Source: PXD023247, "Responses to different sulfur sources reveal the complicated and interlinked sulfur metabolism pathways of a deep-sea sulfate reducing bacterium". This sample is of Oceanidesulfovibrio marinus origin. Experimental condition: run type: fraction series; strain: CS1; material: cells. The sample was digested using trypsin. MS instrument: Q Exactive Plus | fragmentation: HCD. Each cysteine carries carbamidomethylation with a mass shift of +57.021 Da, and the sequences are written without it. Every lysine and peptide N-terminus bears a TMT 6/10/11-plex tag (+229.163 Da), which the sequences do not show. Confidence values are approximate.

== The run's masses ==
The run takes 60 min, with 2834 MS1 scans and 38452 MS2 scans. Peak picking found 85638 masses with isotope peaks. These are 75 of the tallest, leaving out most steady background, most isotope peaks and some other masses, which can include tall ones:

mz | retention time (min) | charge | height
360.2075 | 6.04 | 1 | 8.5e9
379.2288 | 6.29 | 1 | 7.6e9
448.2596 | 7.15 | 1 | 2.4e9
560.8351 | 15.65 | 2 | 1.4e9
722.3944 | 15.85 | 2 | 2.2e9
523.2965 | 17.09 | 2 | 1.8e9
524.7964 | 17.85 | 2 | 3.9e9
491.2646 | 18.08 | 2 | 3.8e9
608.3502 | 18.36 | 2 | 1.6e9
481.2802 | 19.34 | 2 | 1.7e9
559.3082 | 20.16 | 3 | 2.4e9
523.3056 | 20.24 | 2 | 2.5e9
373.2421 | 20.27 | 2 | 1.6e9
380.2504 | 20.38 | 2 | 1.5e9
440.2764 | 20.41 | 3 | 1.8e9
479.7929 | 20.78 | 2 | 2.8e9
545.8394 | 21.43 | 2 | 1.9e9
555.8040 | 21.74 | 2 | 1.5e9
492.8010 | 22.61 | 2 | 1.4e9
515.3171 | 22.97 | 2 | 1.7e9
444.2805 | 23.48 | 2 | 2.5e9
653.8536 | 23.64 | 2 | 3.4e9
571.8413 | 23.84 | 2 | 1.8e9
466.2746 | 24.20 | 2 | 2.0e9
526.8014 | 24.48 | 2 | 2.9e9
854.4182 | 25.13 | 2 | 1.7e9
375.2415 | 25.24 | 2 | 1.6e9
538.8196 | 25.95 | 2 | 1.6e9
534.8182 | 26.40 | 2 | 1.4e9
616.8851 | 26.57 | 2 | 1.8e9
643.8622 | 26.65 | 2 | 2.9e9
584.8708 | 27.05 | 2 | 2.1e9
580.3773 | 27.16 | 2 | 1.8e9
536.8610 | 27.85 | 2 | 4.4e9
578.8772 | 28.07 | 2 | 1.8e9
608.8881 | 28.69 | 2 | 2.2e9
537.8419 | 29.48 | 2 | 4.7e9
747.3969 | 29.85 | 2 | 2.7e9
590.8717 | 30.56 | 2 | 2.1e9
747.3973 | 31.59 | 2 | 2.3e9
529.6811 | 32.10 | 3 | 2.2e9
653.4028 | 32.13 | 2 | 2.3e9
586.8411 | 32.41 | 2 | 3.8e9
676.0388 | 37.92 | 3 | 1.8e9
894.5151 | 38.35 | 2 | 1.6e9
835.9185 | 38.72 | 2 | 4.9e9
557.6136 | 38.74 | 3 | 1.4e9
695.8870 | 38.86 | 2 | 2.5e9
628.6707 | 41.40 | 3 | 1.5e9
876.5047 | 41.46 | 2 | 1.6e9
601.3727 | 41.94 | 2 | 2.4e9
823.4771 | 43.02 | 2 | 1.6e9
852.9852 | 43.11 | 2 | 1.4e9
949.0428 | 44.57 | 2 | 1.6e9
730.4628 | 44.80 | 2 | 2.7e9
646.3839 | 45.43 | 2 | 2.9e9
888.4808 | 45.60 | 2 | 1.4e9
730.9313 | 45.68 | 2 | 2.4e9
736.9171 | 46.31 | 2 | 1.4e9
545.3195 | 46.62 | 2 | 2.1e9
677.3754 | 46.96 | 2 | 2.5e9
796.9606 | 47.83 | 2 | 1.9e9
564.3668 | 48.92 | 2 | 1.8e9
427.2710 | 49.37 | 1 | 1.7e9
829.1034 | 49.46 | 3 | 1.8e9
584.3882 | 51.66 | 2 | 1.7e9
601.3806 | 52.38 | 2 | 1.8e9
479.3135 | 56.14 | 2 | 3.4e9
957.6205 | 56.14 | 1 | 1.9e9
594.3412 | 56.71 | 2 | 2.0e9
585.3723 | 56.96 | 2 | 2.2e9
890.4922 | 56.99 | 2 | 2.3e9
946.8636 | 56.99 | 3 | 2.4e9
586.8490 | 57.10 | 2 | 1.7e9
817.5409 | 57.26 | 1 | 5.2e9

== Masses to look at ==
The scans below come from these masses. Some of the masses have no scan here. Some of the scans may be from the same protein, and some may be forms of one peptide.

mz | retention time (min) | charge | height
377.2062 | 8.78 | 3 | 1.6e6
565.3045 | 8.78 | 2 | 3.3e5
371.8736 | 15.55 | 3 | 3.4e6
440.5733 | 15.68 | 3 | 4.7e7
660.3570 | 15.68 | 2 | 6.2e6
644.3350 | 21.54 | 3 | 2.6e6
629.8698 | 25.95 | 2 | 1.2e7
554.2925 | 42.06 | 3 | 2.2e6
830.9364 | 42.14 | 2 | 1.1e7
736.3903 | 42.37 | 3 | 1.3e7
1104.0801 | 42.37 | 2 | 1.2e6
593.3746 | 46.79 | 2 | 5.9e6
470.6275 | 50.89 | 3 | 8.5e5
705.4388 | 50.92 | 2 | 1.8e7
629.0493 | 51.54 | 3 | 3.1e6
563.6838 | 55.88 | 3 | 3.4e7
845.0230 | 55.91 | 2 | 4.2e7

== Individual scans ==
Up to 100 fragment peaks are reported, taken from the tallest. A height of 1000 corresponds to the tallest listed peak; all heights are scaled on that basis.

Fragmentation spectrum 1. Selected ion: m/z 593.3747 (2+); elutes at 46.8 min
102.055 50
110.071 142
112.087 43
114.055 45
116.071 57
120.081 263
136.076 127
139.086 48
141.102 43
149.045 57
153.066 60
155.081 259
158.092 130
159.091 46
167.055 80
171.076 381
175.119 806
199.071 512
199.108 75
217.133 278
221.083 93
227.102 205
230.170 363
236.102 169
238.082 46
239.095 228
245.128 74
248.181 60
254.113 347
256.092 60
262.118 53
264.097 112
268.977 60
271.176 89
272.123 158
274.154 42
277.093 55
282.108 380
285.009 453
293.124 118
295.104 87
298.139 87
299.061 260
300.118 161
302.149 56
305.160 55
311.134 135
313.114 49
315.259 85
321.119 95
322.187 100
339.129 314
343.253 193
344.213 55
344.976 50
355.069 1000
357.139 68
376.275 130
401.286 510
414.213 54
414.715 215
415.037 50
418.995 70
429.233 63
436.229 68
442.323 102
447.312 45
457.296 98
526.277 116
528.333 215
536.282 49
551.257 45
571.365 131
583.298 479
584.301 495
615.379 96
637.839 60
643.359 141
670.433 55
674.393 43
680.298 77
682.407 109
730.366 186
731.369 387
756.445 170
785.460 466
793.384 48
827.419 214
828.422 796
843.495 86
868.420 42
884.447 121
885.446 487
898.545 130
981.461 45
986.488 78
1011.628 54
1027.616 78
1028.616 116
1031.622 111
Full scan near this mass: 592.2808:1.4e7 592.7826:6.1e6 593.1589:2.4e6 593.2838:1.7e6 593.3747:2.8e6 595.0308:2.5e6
Match: LVEVDLLR - 99%
Peak annotations:
- 102.06: imm(E)
- 112.09: imm(R-NH3)
- 158.09: y1-NH3
- 175.12: y1
- 230.17: whole tag
- 271.18: y2-NH3
- 315.26: a1
- 343.25: b1
- 401.29: y3
- 442.32: b2
- 571.37: b3
- 615.38: y5
- 670.43: b4
- 785.46: b5
- 843.50: y7
- 898.55: b6
- 1011.63: b7

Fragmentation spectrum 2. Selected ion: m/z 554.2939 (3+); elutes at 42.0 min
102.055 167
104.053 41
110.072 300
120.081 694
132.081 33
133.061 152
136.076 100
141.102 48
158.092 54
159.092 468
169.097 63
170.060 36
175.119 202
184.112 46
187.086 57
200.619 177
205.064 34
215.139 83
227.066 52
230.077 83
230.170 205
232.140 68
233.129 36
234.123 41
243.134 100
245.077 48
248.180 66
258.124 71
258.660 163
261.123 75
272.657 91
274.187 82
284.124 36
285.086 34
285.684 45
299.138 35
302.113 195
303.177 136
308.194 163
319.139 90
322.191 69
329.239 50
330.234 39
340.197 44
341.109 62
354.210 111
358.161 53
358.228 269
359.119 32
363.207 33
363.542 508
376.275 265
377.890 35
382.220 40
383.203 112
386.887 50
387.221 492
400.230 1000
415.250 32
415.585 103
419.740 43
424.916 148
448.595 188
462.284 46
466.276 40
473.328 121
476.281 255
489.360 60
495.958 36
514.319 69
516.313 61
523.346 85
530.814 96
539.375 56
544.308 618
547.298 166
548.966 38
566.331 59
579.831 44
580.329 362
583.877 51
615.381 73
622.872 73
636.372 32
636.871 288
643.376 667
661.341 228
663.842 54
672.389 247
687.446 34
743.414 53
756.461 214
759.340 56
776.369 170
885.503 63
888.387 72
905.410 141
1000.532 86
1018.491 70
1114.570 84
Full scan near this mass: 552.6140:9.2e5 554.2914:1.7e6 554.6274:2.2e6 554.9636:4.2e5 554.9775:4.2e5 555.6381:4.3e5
Match: QWVLEDNFPAGR - 99%
Peak annotations:
- 102.06: imm(E)
- 120.08: imm(F)
- 141.10: PA-CO internal
- 158.09: y1-NH3
- 159.09: imm(W)
- 169.10: PA internal
- 175.12: y1
- 200.62: y4²⁺
- 215.14: LE-CO internal
- 227.07: ED-H2O internal
- 230.08: DN internal
- 230.17: whole tag
- 232.14: y2
- 243.13: LE internal
- 245.08: ED internal
- 303.18: y3
- 330.23: a1
- 341.11: EDN-H2O internal
- 358.16: LED internal
- 358.23: b1
- 359.12: EDN internal
- 382.22: y4-H2O
- 383.20: y4-NH3
- 400.23: y4
- 516.31: a2
- 544.31: b2
- 547.30: y5
- 615.38: a3
- 643.38: b3
- 661.34: y6
- 756.46: b4
- 759.34: y7-NH3
- 776.37: y7
- 885.50: b5
- 888.39: y8-NH3
- 905.41: y8
- 1000.53: b6
- 1018.49: y9
- 1114.57: b7

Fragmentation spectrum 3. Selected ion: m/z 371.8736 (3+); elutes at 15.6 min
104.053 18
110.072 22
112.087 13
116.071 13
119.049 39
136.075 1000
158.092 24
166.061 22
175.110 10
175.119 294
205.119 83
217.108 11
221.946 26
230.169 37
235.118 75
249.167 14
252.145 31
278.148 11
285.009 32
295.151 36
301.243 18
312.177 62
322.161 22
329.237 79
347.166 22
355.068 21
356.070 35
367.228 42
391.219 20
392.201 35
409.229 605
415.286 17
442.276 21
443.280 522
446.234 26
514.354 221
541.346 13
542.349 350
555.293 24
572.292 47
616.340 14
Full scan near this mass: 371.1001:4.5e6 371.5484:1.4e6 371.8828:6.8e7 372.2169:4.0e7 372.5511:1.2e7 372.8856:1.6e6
Match: HMGLVGDR - 90%
Peak annotations:
- 104.05: imm(M)
- 110.07: imm(H)
- 112.09: imm(R-NH3)
- 158.09: y1-NH3
- 175.12: y1
- 230.17: whole tag
- 278.15: b3²⁺
- 347.17: y3
- 367.23: b1
- 446.23: y4
- 555.29: b3
- 616.34: y6

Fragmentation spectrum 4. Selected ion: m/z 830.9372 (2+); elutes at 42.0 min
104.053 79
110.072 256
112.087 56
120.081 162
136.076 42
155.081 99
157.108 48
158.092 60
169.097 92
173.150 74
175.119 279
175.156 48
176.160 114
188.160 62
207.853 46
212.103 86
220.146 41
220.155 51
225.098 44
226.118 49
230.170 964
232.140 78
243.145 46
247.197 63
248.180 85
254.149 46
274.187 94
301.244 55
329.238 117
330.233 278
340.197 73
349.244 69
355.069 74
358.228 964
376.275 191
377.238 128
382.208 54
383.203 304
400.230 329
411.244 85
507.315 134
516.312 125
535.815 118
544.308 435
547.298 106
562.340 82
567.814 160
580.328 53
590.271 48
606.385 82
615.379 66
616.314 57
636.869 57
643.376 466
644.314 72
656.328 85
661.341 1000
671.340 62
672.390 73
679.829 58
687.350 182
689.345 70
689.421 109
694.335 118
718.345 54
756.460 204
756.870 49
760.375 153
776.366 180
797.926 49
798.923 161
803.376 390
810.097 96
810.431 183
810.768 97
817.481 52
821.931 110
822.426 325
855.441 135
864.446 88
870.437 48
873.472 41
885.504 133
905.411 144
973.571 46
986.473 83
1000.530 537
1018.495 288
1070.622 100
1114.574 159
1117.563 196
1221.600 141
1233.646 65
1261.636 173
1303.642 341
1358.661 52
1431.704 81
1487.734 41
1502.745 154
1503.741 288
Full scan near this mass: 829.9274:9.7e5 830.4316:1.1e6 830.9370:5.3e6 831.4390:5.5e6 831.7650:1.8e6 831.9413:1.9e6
Same neutral mass as scan 2, in a different charge state and at about the same time. The peaks in common include scan 2's y1, y2, y4, y5, y6, y7, y8 and y9.
Match: QWVLEDNFPAGR - 99%
Peak annotations:
- 112.09: imm(R-NH3)
- 120.08: imm(F)
- 157.11: y1-H2O
- 158.09: y1-NH3
- 169.10: PA internal
- 175.12: y1
- 226.12: PAG internal
- 230.17: whole tag
- 232.14: y2
- 330.23: a1
- 358.23: b1
- 383.20: y4-NH3
- 400.23: y4
- 516.31: a2
- 544.31: b2
- 547.30: y5
- 615.38: a3
- 643.38: b3
- 644.31: y6-NH3
- 661.34: y6
- 756.46: b4
- 776.37: y7
- 821.93: precursor-H2O²⁺
- 822.43: precursor-NH3²⁺
- 885.50: b5
- 905.41: y8
- 1000.53: b6
- 1018.50: y9
- 1114.57: b7
- 1117.56: y10
- 1233.65: a8
- 1261.64: b8
- 1303.64: y11

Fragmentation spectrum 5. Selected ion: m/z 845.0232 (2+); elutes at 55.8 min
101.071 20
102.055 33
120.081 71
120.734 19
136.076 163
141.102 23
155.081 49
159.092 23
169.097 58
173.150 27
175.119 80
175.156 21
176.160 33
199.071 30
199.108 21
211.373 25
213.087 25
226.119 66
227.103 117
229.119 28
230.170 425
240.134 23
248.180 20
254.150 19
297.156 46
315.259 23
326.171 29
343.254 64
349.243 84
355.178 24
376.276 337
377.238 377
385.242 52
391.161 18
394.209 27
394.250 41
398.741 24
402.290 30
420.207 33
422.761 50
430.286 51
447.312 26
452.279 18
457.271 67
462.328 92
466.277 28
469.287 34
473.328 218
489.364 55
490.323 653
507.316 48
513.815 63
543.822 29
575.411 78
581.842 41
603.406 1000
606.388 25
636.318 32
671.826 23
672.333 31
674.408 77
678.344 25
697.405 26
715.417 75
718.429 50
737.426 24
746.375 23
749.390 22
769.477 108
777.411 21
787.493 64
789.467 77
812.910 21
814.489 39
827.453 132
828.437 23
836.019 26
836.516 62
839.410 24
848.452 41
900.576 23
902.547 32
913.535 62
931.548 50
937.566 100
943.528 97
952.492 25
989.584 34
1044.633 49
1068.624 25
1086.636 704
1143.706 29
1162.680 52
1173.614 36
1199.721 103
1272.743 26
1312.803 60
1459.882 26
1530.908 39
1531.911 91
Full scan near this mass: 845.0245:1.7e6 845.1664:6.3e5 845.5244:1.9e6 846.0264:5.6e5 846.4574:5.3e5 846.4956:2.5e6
Match: FIIPSIADNLK - 99%
Peak annotations:
- 120.08: imm(F)
- 230.17: whole tag
- 349.24: a1
- 376.28: y1
- 377.24: b1
- 462.33: a2
- 489.36: y2
- 490.32: b2
- 543.82: y8²⁺
- 575.41: a3
- 603.41: b3
- 718.43: y4
- 769.48: b5-H2O
- 787.49: b5
- 789.47: y5
- 836.02: precursor-H2O²⁺
- 900.58: b6
- 902.55: y6
- 989.58: y7
- 1068.62: b8-H2O
- 1086.64: b8
- 1199.72: y9
- 1312.80: y10

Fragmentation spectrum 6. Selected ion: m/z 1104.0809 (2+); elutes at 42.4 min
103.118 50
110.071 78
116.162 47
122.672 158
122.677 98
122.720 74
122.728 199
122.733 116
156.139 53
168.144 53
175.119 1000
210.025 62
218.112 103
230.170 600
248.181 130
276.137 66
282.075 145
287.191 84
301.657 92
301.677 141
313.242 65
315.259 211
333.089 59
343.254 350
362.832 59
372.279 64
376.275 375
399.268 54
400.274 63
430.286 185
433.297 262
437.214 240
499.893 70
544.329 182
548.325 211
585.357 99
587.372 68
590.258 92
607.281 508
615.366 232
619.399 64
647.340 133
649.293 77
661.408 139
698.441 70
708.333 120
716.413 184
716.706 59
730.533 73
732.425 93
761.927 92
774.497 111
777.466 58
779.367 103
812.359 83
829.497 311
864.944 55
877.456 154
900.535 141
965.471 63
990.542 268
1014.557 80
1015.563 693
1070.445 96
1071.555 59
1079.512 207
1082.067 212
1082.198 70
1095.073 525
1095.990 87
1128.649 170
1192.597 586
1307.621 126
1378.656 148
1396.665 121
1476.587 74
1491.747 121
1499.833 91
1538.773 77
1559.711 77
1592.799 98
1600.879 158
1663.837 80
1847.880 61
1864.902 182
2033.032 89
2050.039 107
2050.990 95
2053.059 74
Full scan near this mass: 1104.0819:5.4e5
Match: LSNATLADIGGSVATPGYDR - 99%
Peak annotations:
- 175.12: y1
- 230.17: whole tag
- 315.26: a1
- 343.25: b1
- 430.29: b2
- 544.33: b3
- 587.37: a4
- 590.26: y5-NH3
- 607.28: y5
- 615.37: b4
- 708.33: y6
- 716.41: b5
- 779.37: y7
- 829.50: b6
- 900.54: b7
- 965.47: y9
- 1015.56: b8
- 1079.51: y11
- 1095.07: precursor-H2O²⁺
- 1128.65: b9
- 1192.60: y12
- 1307.62: y13
- 1378.66: y14
- 1491.75: y15
- 1499.83: b14
- 1592.80: y16
- 1600.88: b15
- 1663.84: y17
- 1847.88: y19-NH3
- 1864.90: y19
- 2033.03: b19

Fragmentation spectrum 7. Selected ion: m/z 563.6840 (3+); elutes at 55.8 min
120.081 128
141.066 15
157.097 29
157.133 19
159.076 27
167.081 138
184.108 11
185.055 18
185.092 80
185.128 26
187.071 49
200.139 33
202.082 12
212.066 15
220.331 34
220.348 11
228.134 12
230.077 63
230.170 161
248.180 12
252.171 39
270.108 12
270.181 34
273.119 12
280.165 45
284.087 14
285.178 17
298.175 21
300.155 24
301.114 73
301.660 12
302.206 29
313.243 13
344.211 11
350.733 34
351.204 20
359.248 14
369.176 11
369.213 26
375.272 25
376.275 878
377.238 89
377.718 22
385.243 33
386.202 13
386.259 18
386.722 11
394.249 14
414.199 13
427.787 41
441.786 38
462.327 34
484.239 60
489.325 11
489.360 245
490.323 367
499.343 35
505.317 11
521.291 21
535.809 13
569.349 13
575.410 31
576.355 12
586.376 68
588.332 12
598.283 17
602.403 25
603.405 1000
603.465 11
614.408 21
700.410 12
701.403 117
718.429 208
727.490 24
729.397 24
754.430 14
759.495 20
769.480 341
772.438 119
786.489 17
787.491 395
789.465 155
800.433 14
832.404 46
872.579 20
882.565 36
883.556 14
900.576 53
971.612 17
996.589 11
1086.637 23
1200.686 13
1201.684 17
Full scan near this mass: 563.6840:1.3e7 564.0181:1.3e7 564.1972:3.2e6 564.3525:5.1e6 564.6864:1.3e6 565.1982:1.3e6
The same neutral mass as scan 5, at another charge and at about the same time. Shared peaks include that scan's b3, b5, b6, b8, y1, y2, y4 and y5.
Match: FIIPSIADNLK - 99%
Peak annotations:
- 120.08: imm(F)
- 157.10: PS-CO internal
- 157.13: IA-CO internal
- 159.08: AD-CO internal
- 167.08: PS-H2O internal
- 185.09: PS internal
- 185.13: IA internal
- 187.07: AD internal
- 200.14: NL-CO internal
- 202.08: DN-CO internal
- 228.13: NL internal
- 230.08: DN internal
- 230.17: whole tag
- 280.17: IPS-H2O internal
- 298.18: IPS internal
- 300.16: IAD internal
- 301.11: ADN internal
- 302.21: y3²⁺
- 351.20: y4-NH3²⁺
- 359.25: y1-NH3
- 369.21: PSIA internal
- 376.28: y1
- 377.24: b1
- 386.72: y5-NH3²⁺
- 414.20: IADN internal
- 462.33: a2
- 484.24: PSIAD internal
- 489.36: y2
- 490.32: b2
- 575.41: a3
- 586.38: y3-NH3
- 598.28: PSIADN internal
- 603.41: b3
- 701.40: y4-NH3
- 718.43: y4
- 759.50: a5
- 769.48: b5-H2O
- 772.44: y5-NH3
- 787.49: b5
- 789.47: y5
- 872.58: a6
- 882.57: b6-H2O
- 900.58: b6
- 971.61: b7
- 1086.64: b8
- 1200.69: b9
- 1201.68: b9+i

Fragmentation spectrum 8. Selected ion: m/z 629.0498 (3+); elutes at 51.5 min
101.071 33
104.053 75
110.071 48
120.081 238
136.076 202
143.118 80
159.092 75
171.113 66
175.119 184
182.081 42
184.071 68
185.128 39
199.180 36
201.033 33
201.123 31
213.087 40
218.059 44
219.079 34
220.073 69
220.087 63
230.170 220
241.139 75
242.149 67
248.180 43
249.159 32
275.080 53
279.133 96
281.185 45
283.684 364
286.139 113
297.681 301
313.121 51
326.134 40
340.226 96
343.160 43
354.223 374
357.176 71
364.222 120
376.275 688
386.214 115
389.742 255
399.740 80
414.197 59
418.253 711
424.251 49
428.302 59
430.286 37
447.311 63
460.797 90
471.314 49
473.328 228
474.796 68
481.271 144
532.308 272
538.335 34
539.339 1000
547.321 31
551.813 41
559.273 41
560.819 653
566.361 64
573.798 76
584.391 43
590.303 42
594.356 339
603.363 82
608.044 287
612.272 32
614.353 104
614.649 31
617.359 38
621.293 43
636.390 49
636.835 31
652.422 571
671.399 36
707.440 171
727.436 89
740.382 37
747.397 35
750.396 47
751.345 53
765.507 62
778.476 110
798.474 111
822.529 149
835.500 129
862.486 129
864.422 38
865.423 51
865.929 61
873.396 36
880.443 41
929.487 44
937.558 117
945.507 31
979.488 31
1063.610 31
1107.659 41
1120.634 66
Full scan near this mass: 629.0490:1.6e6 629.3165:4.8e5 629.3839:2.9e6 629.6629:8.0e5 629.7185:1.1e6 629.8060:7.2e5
Match: GHGILAGLDGLLYK - 99%
Peak annotations:
- 110.07: imm(H)
- 136.08: imm(Y)
- 143.12: GI-CO internal
- 171.11: GI internal
- 185.13: LA internal
- 230.17: whole tag
- 241.14: b3²⁺
- 242.15: LAG internal
- 286.14: GLD internal
- 297.68: b4²⁺
- 343.16: GLDG internal
- 354.22: b5²⁺
- 357.18: AGLD internal
- 376.28: y1
- 389.74: b6²⁺
- 418.25: b7²⁺
- 424.25: b2
- 474.80: b8²⁺
- 481.27: b3
- 532.31: b9²⁺
- 539.34: y2
- 551.81: b10-H2O²⁺
- 560.82: b10²⁺
- 566.36: a4
- 594.36: b4
- 617.36: b11²⁺
- 652.42: y3
- 707.44: b5
- 765.51: y4
- 778.48: b6
- 822.53: y5
- 835.50: b7
- 937.56: y6
- 1063.61: b9
- 1107.66: y8
- 1120.63: b10

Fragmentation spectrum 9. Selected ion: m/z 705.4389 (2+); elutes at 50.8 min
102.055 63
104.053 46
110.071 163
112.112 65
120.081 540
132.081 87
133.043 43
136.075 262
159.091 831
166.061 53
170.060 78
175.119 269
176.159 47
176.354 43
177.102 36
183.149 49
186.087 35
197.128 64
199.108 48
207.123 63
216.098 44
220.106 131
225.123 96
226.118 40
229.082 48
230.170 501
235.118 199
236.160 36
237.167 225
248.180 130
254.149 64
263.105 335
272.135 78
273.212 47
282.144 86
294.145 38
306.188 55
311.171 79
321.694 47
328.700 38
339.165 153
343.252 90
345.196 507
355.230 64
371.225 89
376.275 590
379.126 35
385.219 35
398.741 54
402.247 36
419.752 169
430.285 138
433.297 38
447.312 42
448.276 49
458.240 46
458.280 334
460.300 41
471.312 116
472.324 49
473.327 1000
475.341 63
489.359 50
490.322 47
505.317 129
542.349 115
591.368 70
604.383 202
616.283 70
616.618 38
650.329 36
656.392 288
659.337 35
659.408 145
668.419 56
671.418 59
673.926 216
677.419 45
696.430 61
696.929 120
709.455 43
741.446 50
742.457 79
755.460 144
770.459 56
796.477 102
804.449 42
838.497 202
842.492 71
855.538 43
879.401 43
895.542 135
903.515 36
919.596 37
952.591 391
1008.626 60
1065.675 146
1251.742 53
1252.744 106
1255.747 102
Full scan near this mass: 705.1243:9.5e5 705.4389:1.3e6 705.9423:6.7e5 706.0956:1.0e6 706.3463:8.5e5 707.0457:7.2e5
Match: DLPLAGVILNR - 99%
Peak annotations:
- 175.12: y1
- 230.17: whole tag
- 272.14: y2-NH3
- 345.20: b1
- 385.22: y3-NH3
- 402.25: y3
- 430.29: a2
- 458.28: b2
- 668.42: b4
- 671.42: y6
- 696.43: precursor-H2O²⁺
- 696.93: precursor-NH3²⁺
- 742.46: y7
- 796.48: b6
- 855.54: y8
- 895.54: b7
- 952.59: y9
- 1008.63: b8
- 1065.68: y10

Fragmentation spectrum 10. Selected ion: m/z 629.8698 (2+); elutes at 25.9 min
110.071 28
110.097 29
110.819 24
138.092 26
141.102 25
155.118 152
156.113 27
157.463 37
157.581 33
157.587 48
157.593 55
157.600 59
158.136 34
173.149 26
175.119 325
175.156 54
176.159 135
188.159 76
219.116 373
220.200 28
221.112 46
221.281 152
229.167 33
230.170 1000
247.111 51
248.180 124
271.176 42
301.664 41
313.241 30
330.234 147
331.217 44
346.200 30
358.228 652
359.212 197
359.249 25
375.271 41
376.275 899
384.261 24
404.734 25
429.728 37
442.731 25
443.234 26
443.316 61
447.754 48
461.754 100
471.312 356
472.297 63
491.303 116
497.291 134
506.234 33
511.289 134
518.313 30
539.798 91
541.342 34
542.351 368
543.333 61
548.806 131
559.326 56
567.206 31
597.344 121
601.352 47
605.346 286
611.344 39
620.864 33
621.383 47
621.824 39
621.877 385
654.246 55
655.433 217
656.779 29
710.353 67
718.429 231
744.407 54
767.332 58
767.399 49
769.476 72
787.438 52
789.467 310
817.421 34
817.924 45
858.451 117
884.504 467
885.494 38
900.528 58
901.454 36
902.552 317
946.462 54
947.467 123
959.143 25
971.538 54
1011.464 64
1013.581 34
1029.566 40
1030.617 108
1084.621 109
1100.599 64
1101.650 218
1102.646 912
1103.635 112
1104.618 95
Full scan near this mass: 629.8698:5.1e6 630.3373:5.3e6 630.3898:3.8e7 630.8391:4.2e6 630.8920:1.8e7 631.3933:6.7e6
Match: ELASNNIIR - 90%
Peak annotations:
- 175.12: y1
- 230.17: whole tag
- 271.18: y2-NH3
- 331.22: a1
- 359.21: b1
- 384.26: y3-NH3
- 472.30: b2
- 543.33: b3
- 620.86: precursor-H2O²⁺
- 744.41: b5
- 787.44: y7
- 858.45: b6
- 900.53: y8
- 971.54: b7
- 1084.62: b8
Likely also present: QLAINDK (2+, m/z 630.39): y1 376.28, b2 471.31, y2 491.30, b3 542.35, y3 605.35, b4 655.43, y4 718.43, b5 769.48, y5 789.47, b6 884.50, y6 902.55

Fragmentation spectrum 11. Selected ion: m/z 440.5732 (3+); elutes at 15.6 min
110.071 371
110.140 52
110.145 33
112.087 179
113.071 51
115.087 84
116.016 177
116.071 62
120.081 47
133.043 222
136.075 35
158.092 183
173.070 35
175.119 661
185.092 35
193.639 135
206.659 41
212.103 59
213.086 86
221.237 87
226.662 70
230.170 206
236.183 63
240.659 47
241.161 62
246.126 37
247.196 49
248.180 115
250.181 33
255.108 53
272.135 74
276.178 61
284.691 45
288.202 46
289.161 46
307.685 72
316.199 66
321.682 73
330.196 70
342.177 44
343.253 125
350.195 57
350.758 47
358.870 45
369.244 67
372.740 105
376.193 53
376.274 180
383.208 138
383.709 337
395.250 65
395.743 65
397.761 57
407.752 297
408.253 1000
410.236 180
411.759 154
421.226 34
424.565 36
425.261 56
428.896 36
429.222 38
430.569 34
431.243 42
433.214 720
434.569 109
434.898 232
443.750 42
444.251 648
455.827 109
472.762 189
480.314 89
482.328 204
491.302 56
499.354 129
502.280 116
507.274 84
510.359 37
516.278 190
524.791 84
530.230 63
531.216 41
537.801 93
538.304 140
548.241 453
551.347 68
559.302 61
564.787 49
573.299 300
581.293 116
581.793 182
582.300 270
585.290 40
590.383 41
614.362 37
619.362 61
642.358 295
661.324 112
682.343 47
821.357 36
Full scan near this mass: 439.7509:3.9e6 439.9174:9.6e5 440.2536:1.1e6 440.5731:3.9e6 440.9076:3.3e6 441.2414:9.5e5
Match: RLCLDGSNR - 99%
Peak annotations:
- 112.09: imm(R-NH3)
- 133.04: imm(C(cam))
- 158.09: y1-NH3
- 175.12: y1
- 193.64: b1²⁺
- 230.17: whole tag
- 250.18: b2²⁺
- 272.14: y2-NH3
- 289.16: y2
- 321.68: b3-NH3²⁺
- 330.20: b3²⁺
- 376.19: y3
- 433.21: y4
- 434.57: precursor-H2O³⁺
- 434.90: precursor-NH3³⁺
- 444.25: b5²⁺
- 472.76: b6²⁺
- 482.33: b2-NH3
- 499.35: b2
- 507.27: b7-H2O²⁺
- 516.28: b7²⁺
- 530.23: y5-H2O
- 531.22: y5-NH3
- 548.24: y5
- 564.79: b8-NH3²⁺
- 573.30: b8²⁺
- 642.36: b3-NH3
- 661.32: y6
- 821.36: y7

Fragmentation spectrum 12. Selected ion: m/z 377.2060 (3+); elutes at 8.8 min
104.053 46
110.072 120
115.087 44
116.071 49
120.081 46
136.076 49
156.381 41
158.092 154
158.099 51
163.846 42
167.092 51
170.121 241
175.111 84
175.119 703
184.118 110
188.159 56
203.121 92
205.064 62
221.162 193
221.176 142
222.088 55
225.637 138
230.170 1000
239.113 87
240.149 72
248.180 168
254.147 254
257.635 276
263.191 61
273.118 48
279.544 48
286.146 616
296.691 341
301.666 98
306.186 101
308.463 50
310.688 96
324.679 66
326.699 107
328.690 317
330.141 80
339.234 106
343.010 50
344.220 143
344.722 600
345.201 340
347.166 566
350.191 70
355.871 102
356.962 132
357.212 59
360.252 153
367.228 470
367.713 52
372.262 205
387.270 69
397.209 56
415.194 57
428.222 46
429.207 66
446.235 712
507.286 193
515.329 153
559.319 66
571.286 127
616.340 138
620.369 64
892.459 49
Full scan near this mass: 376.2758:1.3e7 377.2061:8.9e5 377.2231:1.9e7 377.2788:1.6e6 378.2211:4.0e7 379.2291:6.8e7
Compared with scan 3, this peptide measures about 16.00 Da heavier. Shared peaks include that scan's b1, y1, y3, y4 and y6. Shifted by that mass, divided by the ion's charge: that scan's b3 to 571.29, b3²⁺ to 286.15.
Match: HM[Oxidation]GLVGDR - 99%
Peak annotations:
- 104.05: imm(M)
- 110.07: imm(H)
- 158.09: y1-NH3
- 175.12: y1
- 184.12: b1²⁺
- 230.17: whole tag
- 257.64: b2²⁺
- 273.12: y2-NH3
- 286.15: b3²⁺
- 330.14: y3-NH3
- 339.23: a1
- 347.17: y3
- 355.87: precursor-CH4SO³⁺
- 367.23: b1
- 428.22: y4-H2O
- 429.21: y4-NH3
- 446.24: y4
- 507.29: b3-CH4SO
- 559.32: y5
- 571.29: b3
- 616.34: y6
- 620.37: b4-CH4SO

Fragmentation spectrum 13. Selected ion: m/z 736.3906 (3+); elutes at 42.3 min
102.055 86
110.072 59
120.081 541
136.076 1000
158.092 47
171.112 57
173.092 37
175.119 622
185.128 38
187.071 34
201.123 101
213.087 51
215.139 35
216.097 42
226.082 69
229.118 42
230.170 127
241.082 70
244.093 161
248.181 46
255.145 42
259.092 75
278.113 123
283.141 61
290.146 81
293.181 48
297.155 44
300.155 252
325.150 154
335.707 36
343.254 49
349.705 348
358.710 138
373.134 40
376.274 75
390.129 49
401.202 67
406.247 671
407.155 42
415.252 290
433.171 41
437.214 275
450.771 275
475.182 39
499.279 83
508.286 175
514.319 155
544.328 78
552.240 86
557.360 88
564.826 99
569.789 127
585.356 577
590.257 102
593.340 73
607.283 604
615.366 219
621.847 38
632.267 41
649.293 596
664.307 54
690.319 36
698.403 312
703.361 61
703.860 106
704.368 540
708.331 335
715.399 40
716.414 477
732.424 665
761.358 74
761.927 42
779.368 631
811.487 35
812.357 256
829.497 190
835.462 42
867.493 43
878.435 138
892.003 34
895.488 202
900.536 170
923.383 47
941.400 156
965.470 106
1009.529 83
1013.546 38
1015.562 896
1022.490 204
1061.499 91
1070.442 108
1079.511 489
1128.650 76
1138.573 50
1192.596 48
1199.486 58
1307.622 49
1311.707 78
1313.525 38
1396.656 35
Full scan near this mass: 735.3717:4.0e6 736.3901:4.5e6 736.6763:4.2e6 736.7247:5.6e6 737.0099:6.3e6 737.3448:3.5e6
Same neutral mass as scan 6, at another charge and at about the same time. The peaks in common include that scan's y1, y5, y6, y7, y9, y11, y12 and y13.
Match: LSNATLADIGGSVATPGYDR - 99%
Peak annotations:
- 136.08: imm(Y)
- 158.09: y1-NH3
- 171.11: IG internal
- 173.09: AT internal
- 175.12: y1
- 185.13: LA internal
- 187.07: AD internal
- 201.12: DI-CO internal
- 215.14: TL internal
- 229.12: DI internal
- 230.17: whole tag
- 290.15: y2
- 300.16: LAD internal
- 343.25: b1
- 401.20: TLAD internal
- 433.17: PGYD internal
- 544.33: b3
- 590.26: y5-NH3
- 607.28: y5
- 615.37: b4
- 690.32: y6-H2O
- 698.40: b5-H2O
- 708.33: y6
- 716.41: b5
- 761.36: y7-H2O
- 779.37: y7
- 811.49: b6-H2O
- 829.50: b6
- 878.44: y8
- 900.54: b7
- 965.47: y9
- 1015.56: b8
- 1022.49: y10
- 1061.50: y11-H2O
- 1079.51: y11
- 1128.65: b9
- 1192.60: y12
- 1307.62: y13
- 1311.71: b12-H2O

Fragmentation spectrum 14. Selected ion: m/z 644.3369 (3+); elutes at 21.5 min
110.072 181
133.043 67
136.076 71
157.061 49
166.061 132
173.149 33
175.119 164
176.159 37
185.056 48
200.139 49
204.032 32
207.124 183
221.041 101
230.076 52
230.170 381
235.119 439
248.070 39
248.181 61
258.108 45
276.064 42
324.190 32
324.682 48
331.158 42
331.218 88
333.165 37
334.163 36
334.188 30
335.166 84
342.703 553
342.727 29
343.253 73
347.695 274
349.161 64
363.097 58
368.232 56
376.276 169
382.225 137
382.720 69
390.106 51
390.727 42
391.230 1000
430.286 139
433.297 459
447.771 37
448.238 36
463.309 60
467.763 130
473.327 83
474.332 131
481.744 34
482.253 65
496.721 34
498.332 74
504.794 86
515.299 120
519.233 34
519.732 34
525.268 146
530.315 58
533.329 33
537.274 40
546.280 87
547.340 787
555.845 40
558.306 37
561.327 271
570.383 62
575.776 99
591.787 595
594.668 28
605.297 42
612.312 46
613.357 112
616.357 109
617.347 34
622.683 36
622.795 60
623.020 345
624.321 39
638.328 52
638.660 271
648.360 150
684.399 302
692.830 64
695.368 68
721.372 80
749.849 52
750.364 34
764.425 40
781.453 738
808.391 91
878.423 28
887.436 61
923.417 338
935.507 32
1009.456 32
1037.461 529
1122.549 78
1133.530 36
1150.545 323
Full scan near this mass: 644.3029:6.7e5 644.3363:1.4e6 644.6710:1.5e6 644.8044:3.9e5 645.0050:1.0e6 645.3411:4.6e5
Match: TVMSCDNLPHNGK - 99%
Peak annotations:
- 110.07: imm(H)
- 133.04: imm(C(cam))
- 207.12: PH-CO internal
- 230.08: DN internal
- 230.17: whole tag
- 235.12: PH internal
- 248.07: SC internal
- 276.06: CD internal
- 331.22: b1
- 334.19: y4-NH3²⁺
- 342.70: y4²⁺
- 349.16: PHN internal
- 363.10: SCD internal
- 376.28: y1
- 382.72: y5-NH3²⁺
- 390.11: CDN internal
- 391.23: y5²⁺
- 430.29: b2
- 433.30: y2
- 447.77: y6²⁺
- 504.79: y7²⁺
- 530.32: y3-NH3
- 533.33: a3
- 547.34: y3
- 561.33: b3
- 638.33: precursor-H2O³⁺
- 638.66: precursor-NH3³⁺
- 648.36: b4
- 684.40: y4
- 692.83: b10²⁺
- 749.85: b11²⁺
- 764.43: y5-NH3
- 781.45: y5
- 808.39: b5
- 923.42: b6
- 1037.46: b7
- 1122.55: a8
- 1150.55: b8

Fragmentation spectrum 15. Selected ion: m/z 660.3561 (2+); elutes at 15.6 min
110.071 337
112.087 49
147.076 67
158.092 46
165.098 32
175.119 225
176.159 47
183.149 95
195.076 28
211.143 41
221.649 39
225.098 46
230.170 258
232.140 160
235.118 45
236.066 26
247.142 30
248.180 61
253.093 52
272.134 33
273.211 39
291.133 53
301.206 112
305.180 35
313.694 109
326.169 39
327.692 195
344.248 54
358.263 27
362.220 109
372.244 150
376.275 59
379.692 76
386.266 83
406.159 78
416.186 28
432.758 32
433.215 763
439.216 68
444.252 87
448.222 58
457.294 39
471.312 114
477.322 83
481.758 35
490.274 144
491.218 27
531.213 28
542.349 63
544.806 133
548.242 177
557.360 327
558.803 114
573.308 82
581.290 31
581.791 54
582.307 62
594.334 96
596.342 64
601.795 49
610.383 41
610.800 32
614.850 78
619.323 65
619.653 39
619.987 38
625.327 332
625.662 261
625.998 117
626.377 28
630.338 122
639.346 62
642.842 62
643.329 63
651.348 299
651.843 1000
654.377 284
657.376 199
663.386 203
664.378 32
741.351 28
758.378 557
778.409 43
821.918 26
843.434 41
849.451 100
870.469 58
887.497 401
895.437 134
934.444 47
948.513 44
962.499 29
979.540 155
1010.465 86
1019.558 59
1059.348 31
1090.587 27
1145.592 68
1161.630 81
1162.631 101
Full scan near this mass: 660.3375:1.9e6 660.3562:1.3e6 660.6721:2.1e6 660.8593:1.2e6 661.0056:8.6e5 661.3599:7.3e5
Same neutral mass as scan 11, in a different charge state and at about the same time. The peaks in common include that scan's b5²⁺, y1, y4 and y5.
Match: RLCLDGSNR - 90%
Peak annotations:
- 112.09: imm(R-NH3)
- 158.09: y1-NH3
- 175.12: y1
- 230.17: whole tag
- 272.13: y2-NH3
- 416.19: y4-NH3
- 433.22: y4
- 444.25: b5²⁺
- 531.21: y5-NH3
- 548.24: y5
- 651.35: precursor-H2O²⁺
- 651.84: precursor-NH3²⁺
- 870.47: b5-NH3
- 887.50: b5
- 934.44: y8
- 1145.59: b8
Likely also present: AAVADGETK (2+, m/z 660.38): b2 372.24, y1 376.28, b3 471.31, y2 477.32, b4 542.35, b5 657.38, y4 663.39, y5 778.41, y6 849.45, y7 948.51, y8 1019.56

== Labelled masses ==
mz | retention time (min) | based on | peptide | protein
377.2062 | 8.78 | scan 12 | HM[Oxidation]GLVGDR | cbiA
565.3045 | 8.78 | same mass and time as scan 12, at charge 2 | HM[Oxidation]GLVGDR | cbiA
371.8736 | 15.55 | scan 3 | HMGLVGDR | cbiA
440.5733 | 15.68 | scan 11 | RLCLDGSNR | Mannitol dehydrogenase family protein (A0ABX6NG03)
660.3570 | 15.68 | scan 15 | RLCLDGSNR | Mannitol dehydrogenase family protein (A0ABX6NG03)
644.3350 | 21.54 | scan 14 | TVMSCDNLPHNGK | Mannitol dehydrogenase family protein (A0ABX6NG03)
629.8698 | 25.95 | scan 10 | ELASNNIIR | cbiA
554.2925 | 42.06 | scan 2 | QWVLEDNFPAGR | Mannitol dehydrogenase family protein (A0ABX6NG03)
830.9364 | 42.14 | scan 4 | QWVLEDNFPAGR | Mannitol dehydrogenase family protein (A0ABX6NG03)
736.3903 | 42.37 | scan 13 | LSNATLADIGGSVATPGYDR | Mannitol dehydrogenase family protein (A0ABX6NG03)
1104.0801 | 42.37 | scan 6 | LSNATLADIGGSVATPGYDR | Mannitol dehydrogenase family protein (A0ABX6NG03)
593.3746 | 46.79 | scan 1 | LVEVDLLR | cbiA
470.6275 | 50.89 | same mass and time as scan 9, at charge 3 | DLPLAGVILNR | cbiA
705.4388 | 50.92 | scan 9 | DLPLAGVILNR | cbiA
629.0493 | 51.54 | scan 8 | GHGILAGLDGLLYK | cbiA
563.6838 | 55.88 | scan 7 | FIIPSIADNLK | Mannitol dehydrogenase family protein (A0ABX6NG03)
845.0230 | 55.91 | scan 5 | FIIPSIADNLK | Mannitol dehydrogenase family protein (A0ABX6NG03)

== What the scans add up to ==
- Scans 1, 3, 8, 9, 10 and 12: 5 peptides of Cobyrinate a,c-diamide synthase (cbiA, A0ABX6NJ58). These scans cover residues 151-161, 199-206, 287-294, 317-325 and 425-438 of its 479 residues.
- Scans 2, 4, 5, 6, 7, 11, 13, 14 and 15: 5 peptides of Mannitol dehydrogenase family protein (E8L03_11675, A0ABX6NG03). These scans cover residues 5-24, 185-197, 263-274, 373-381 and 385-395 of its 492 residues.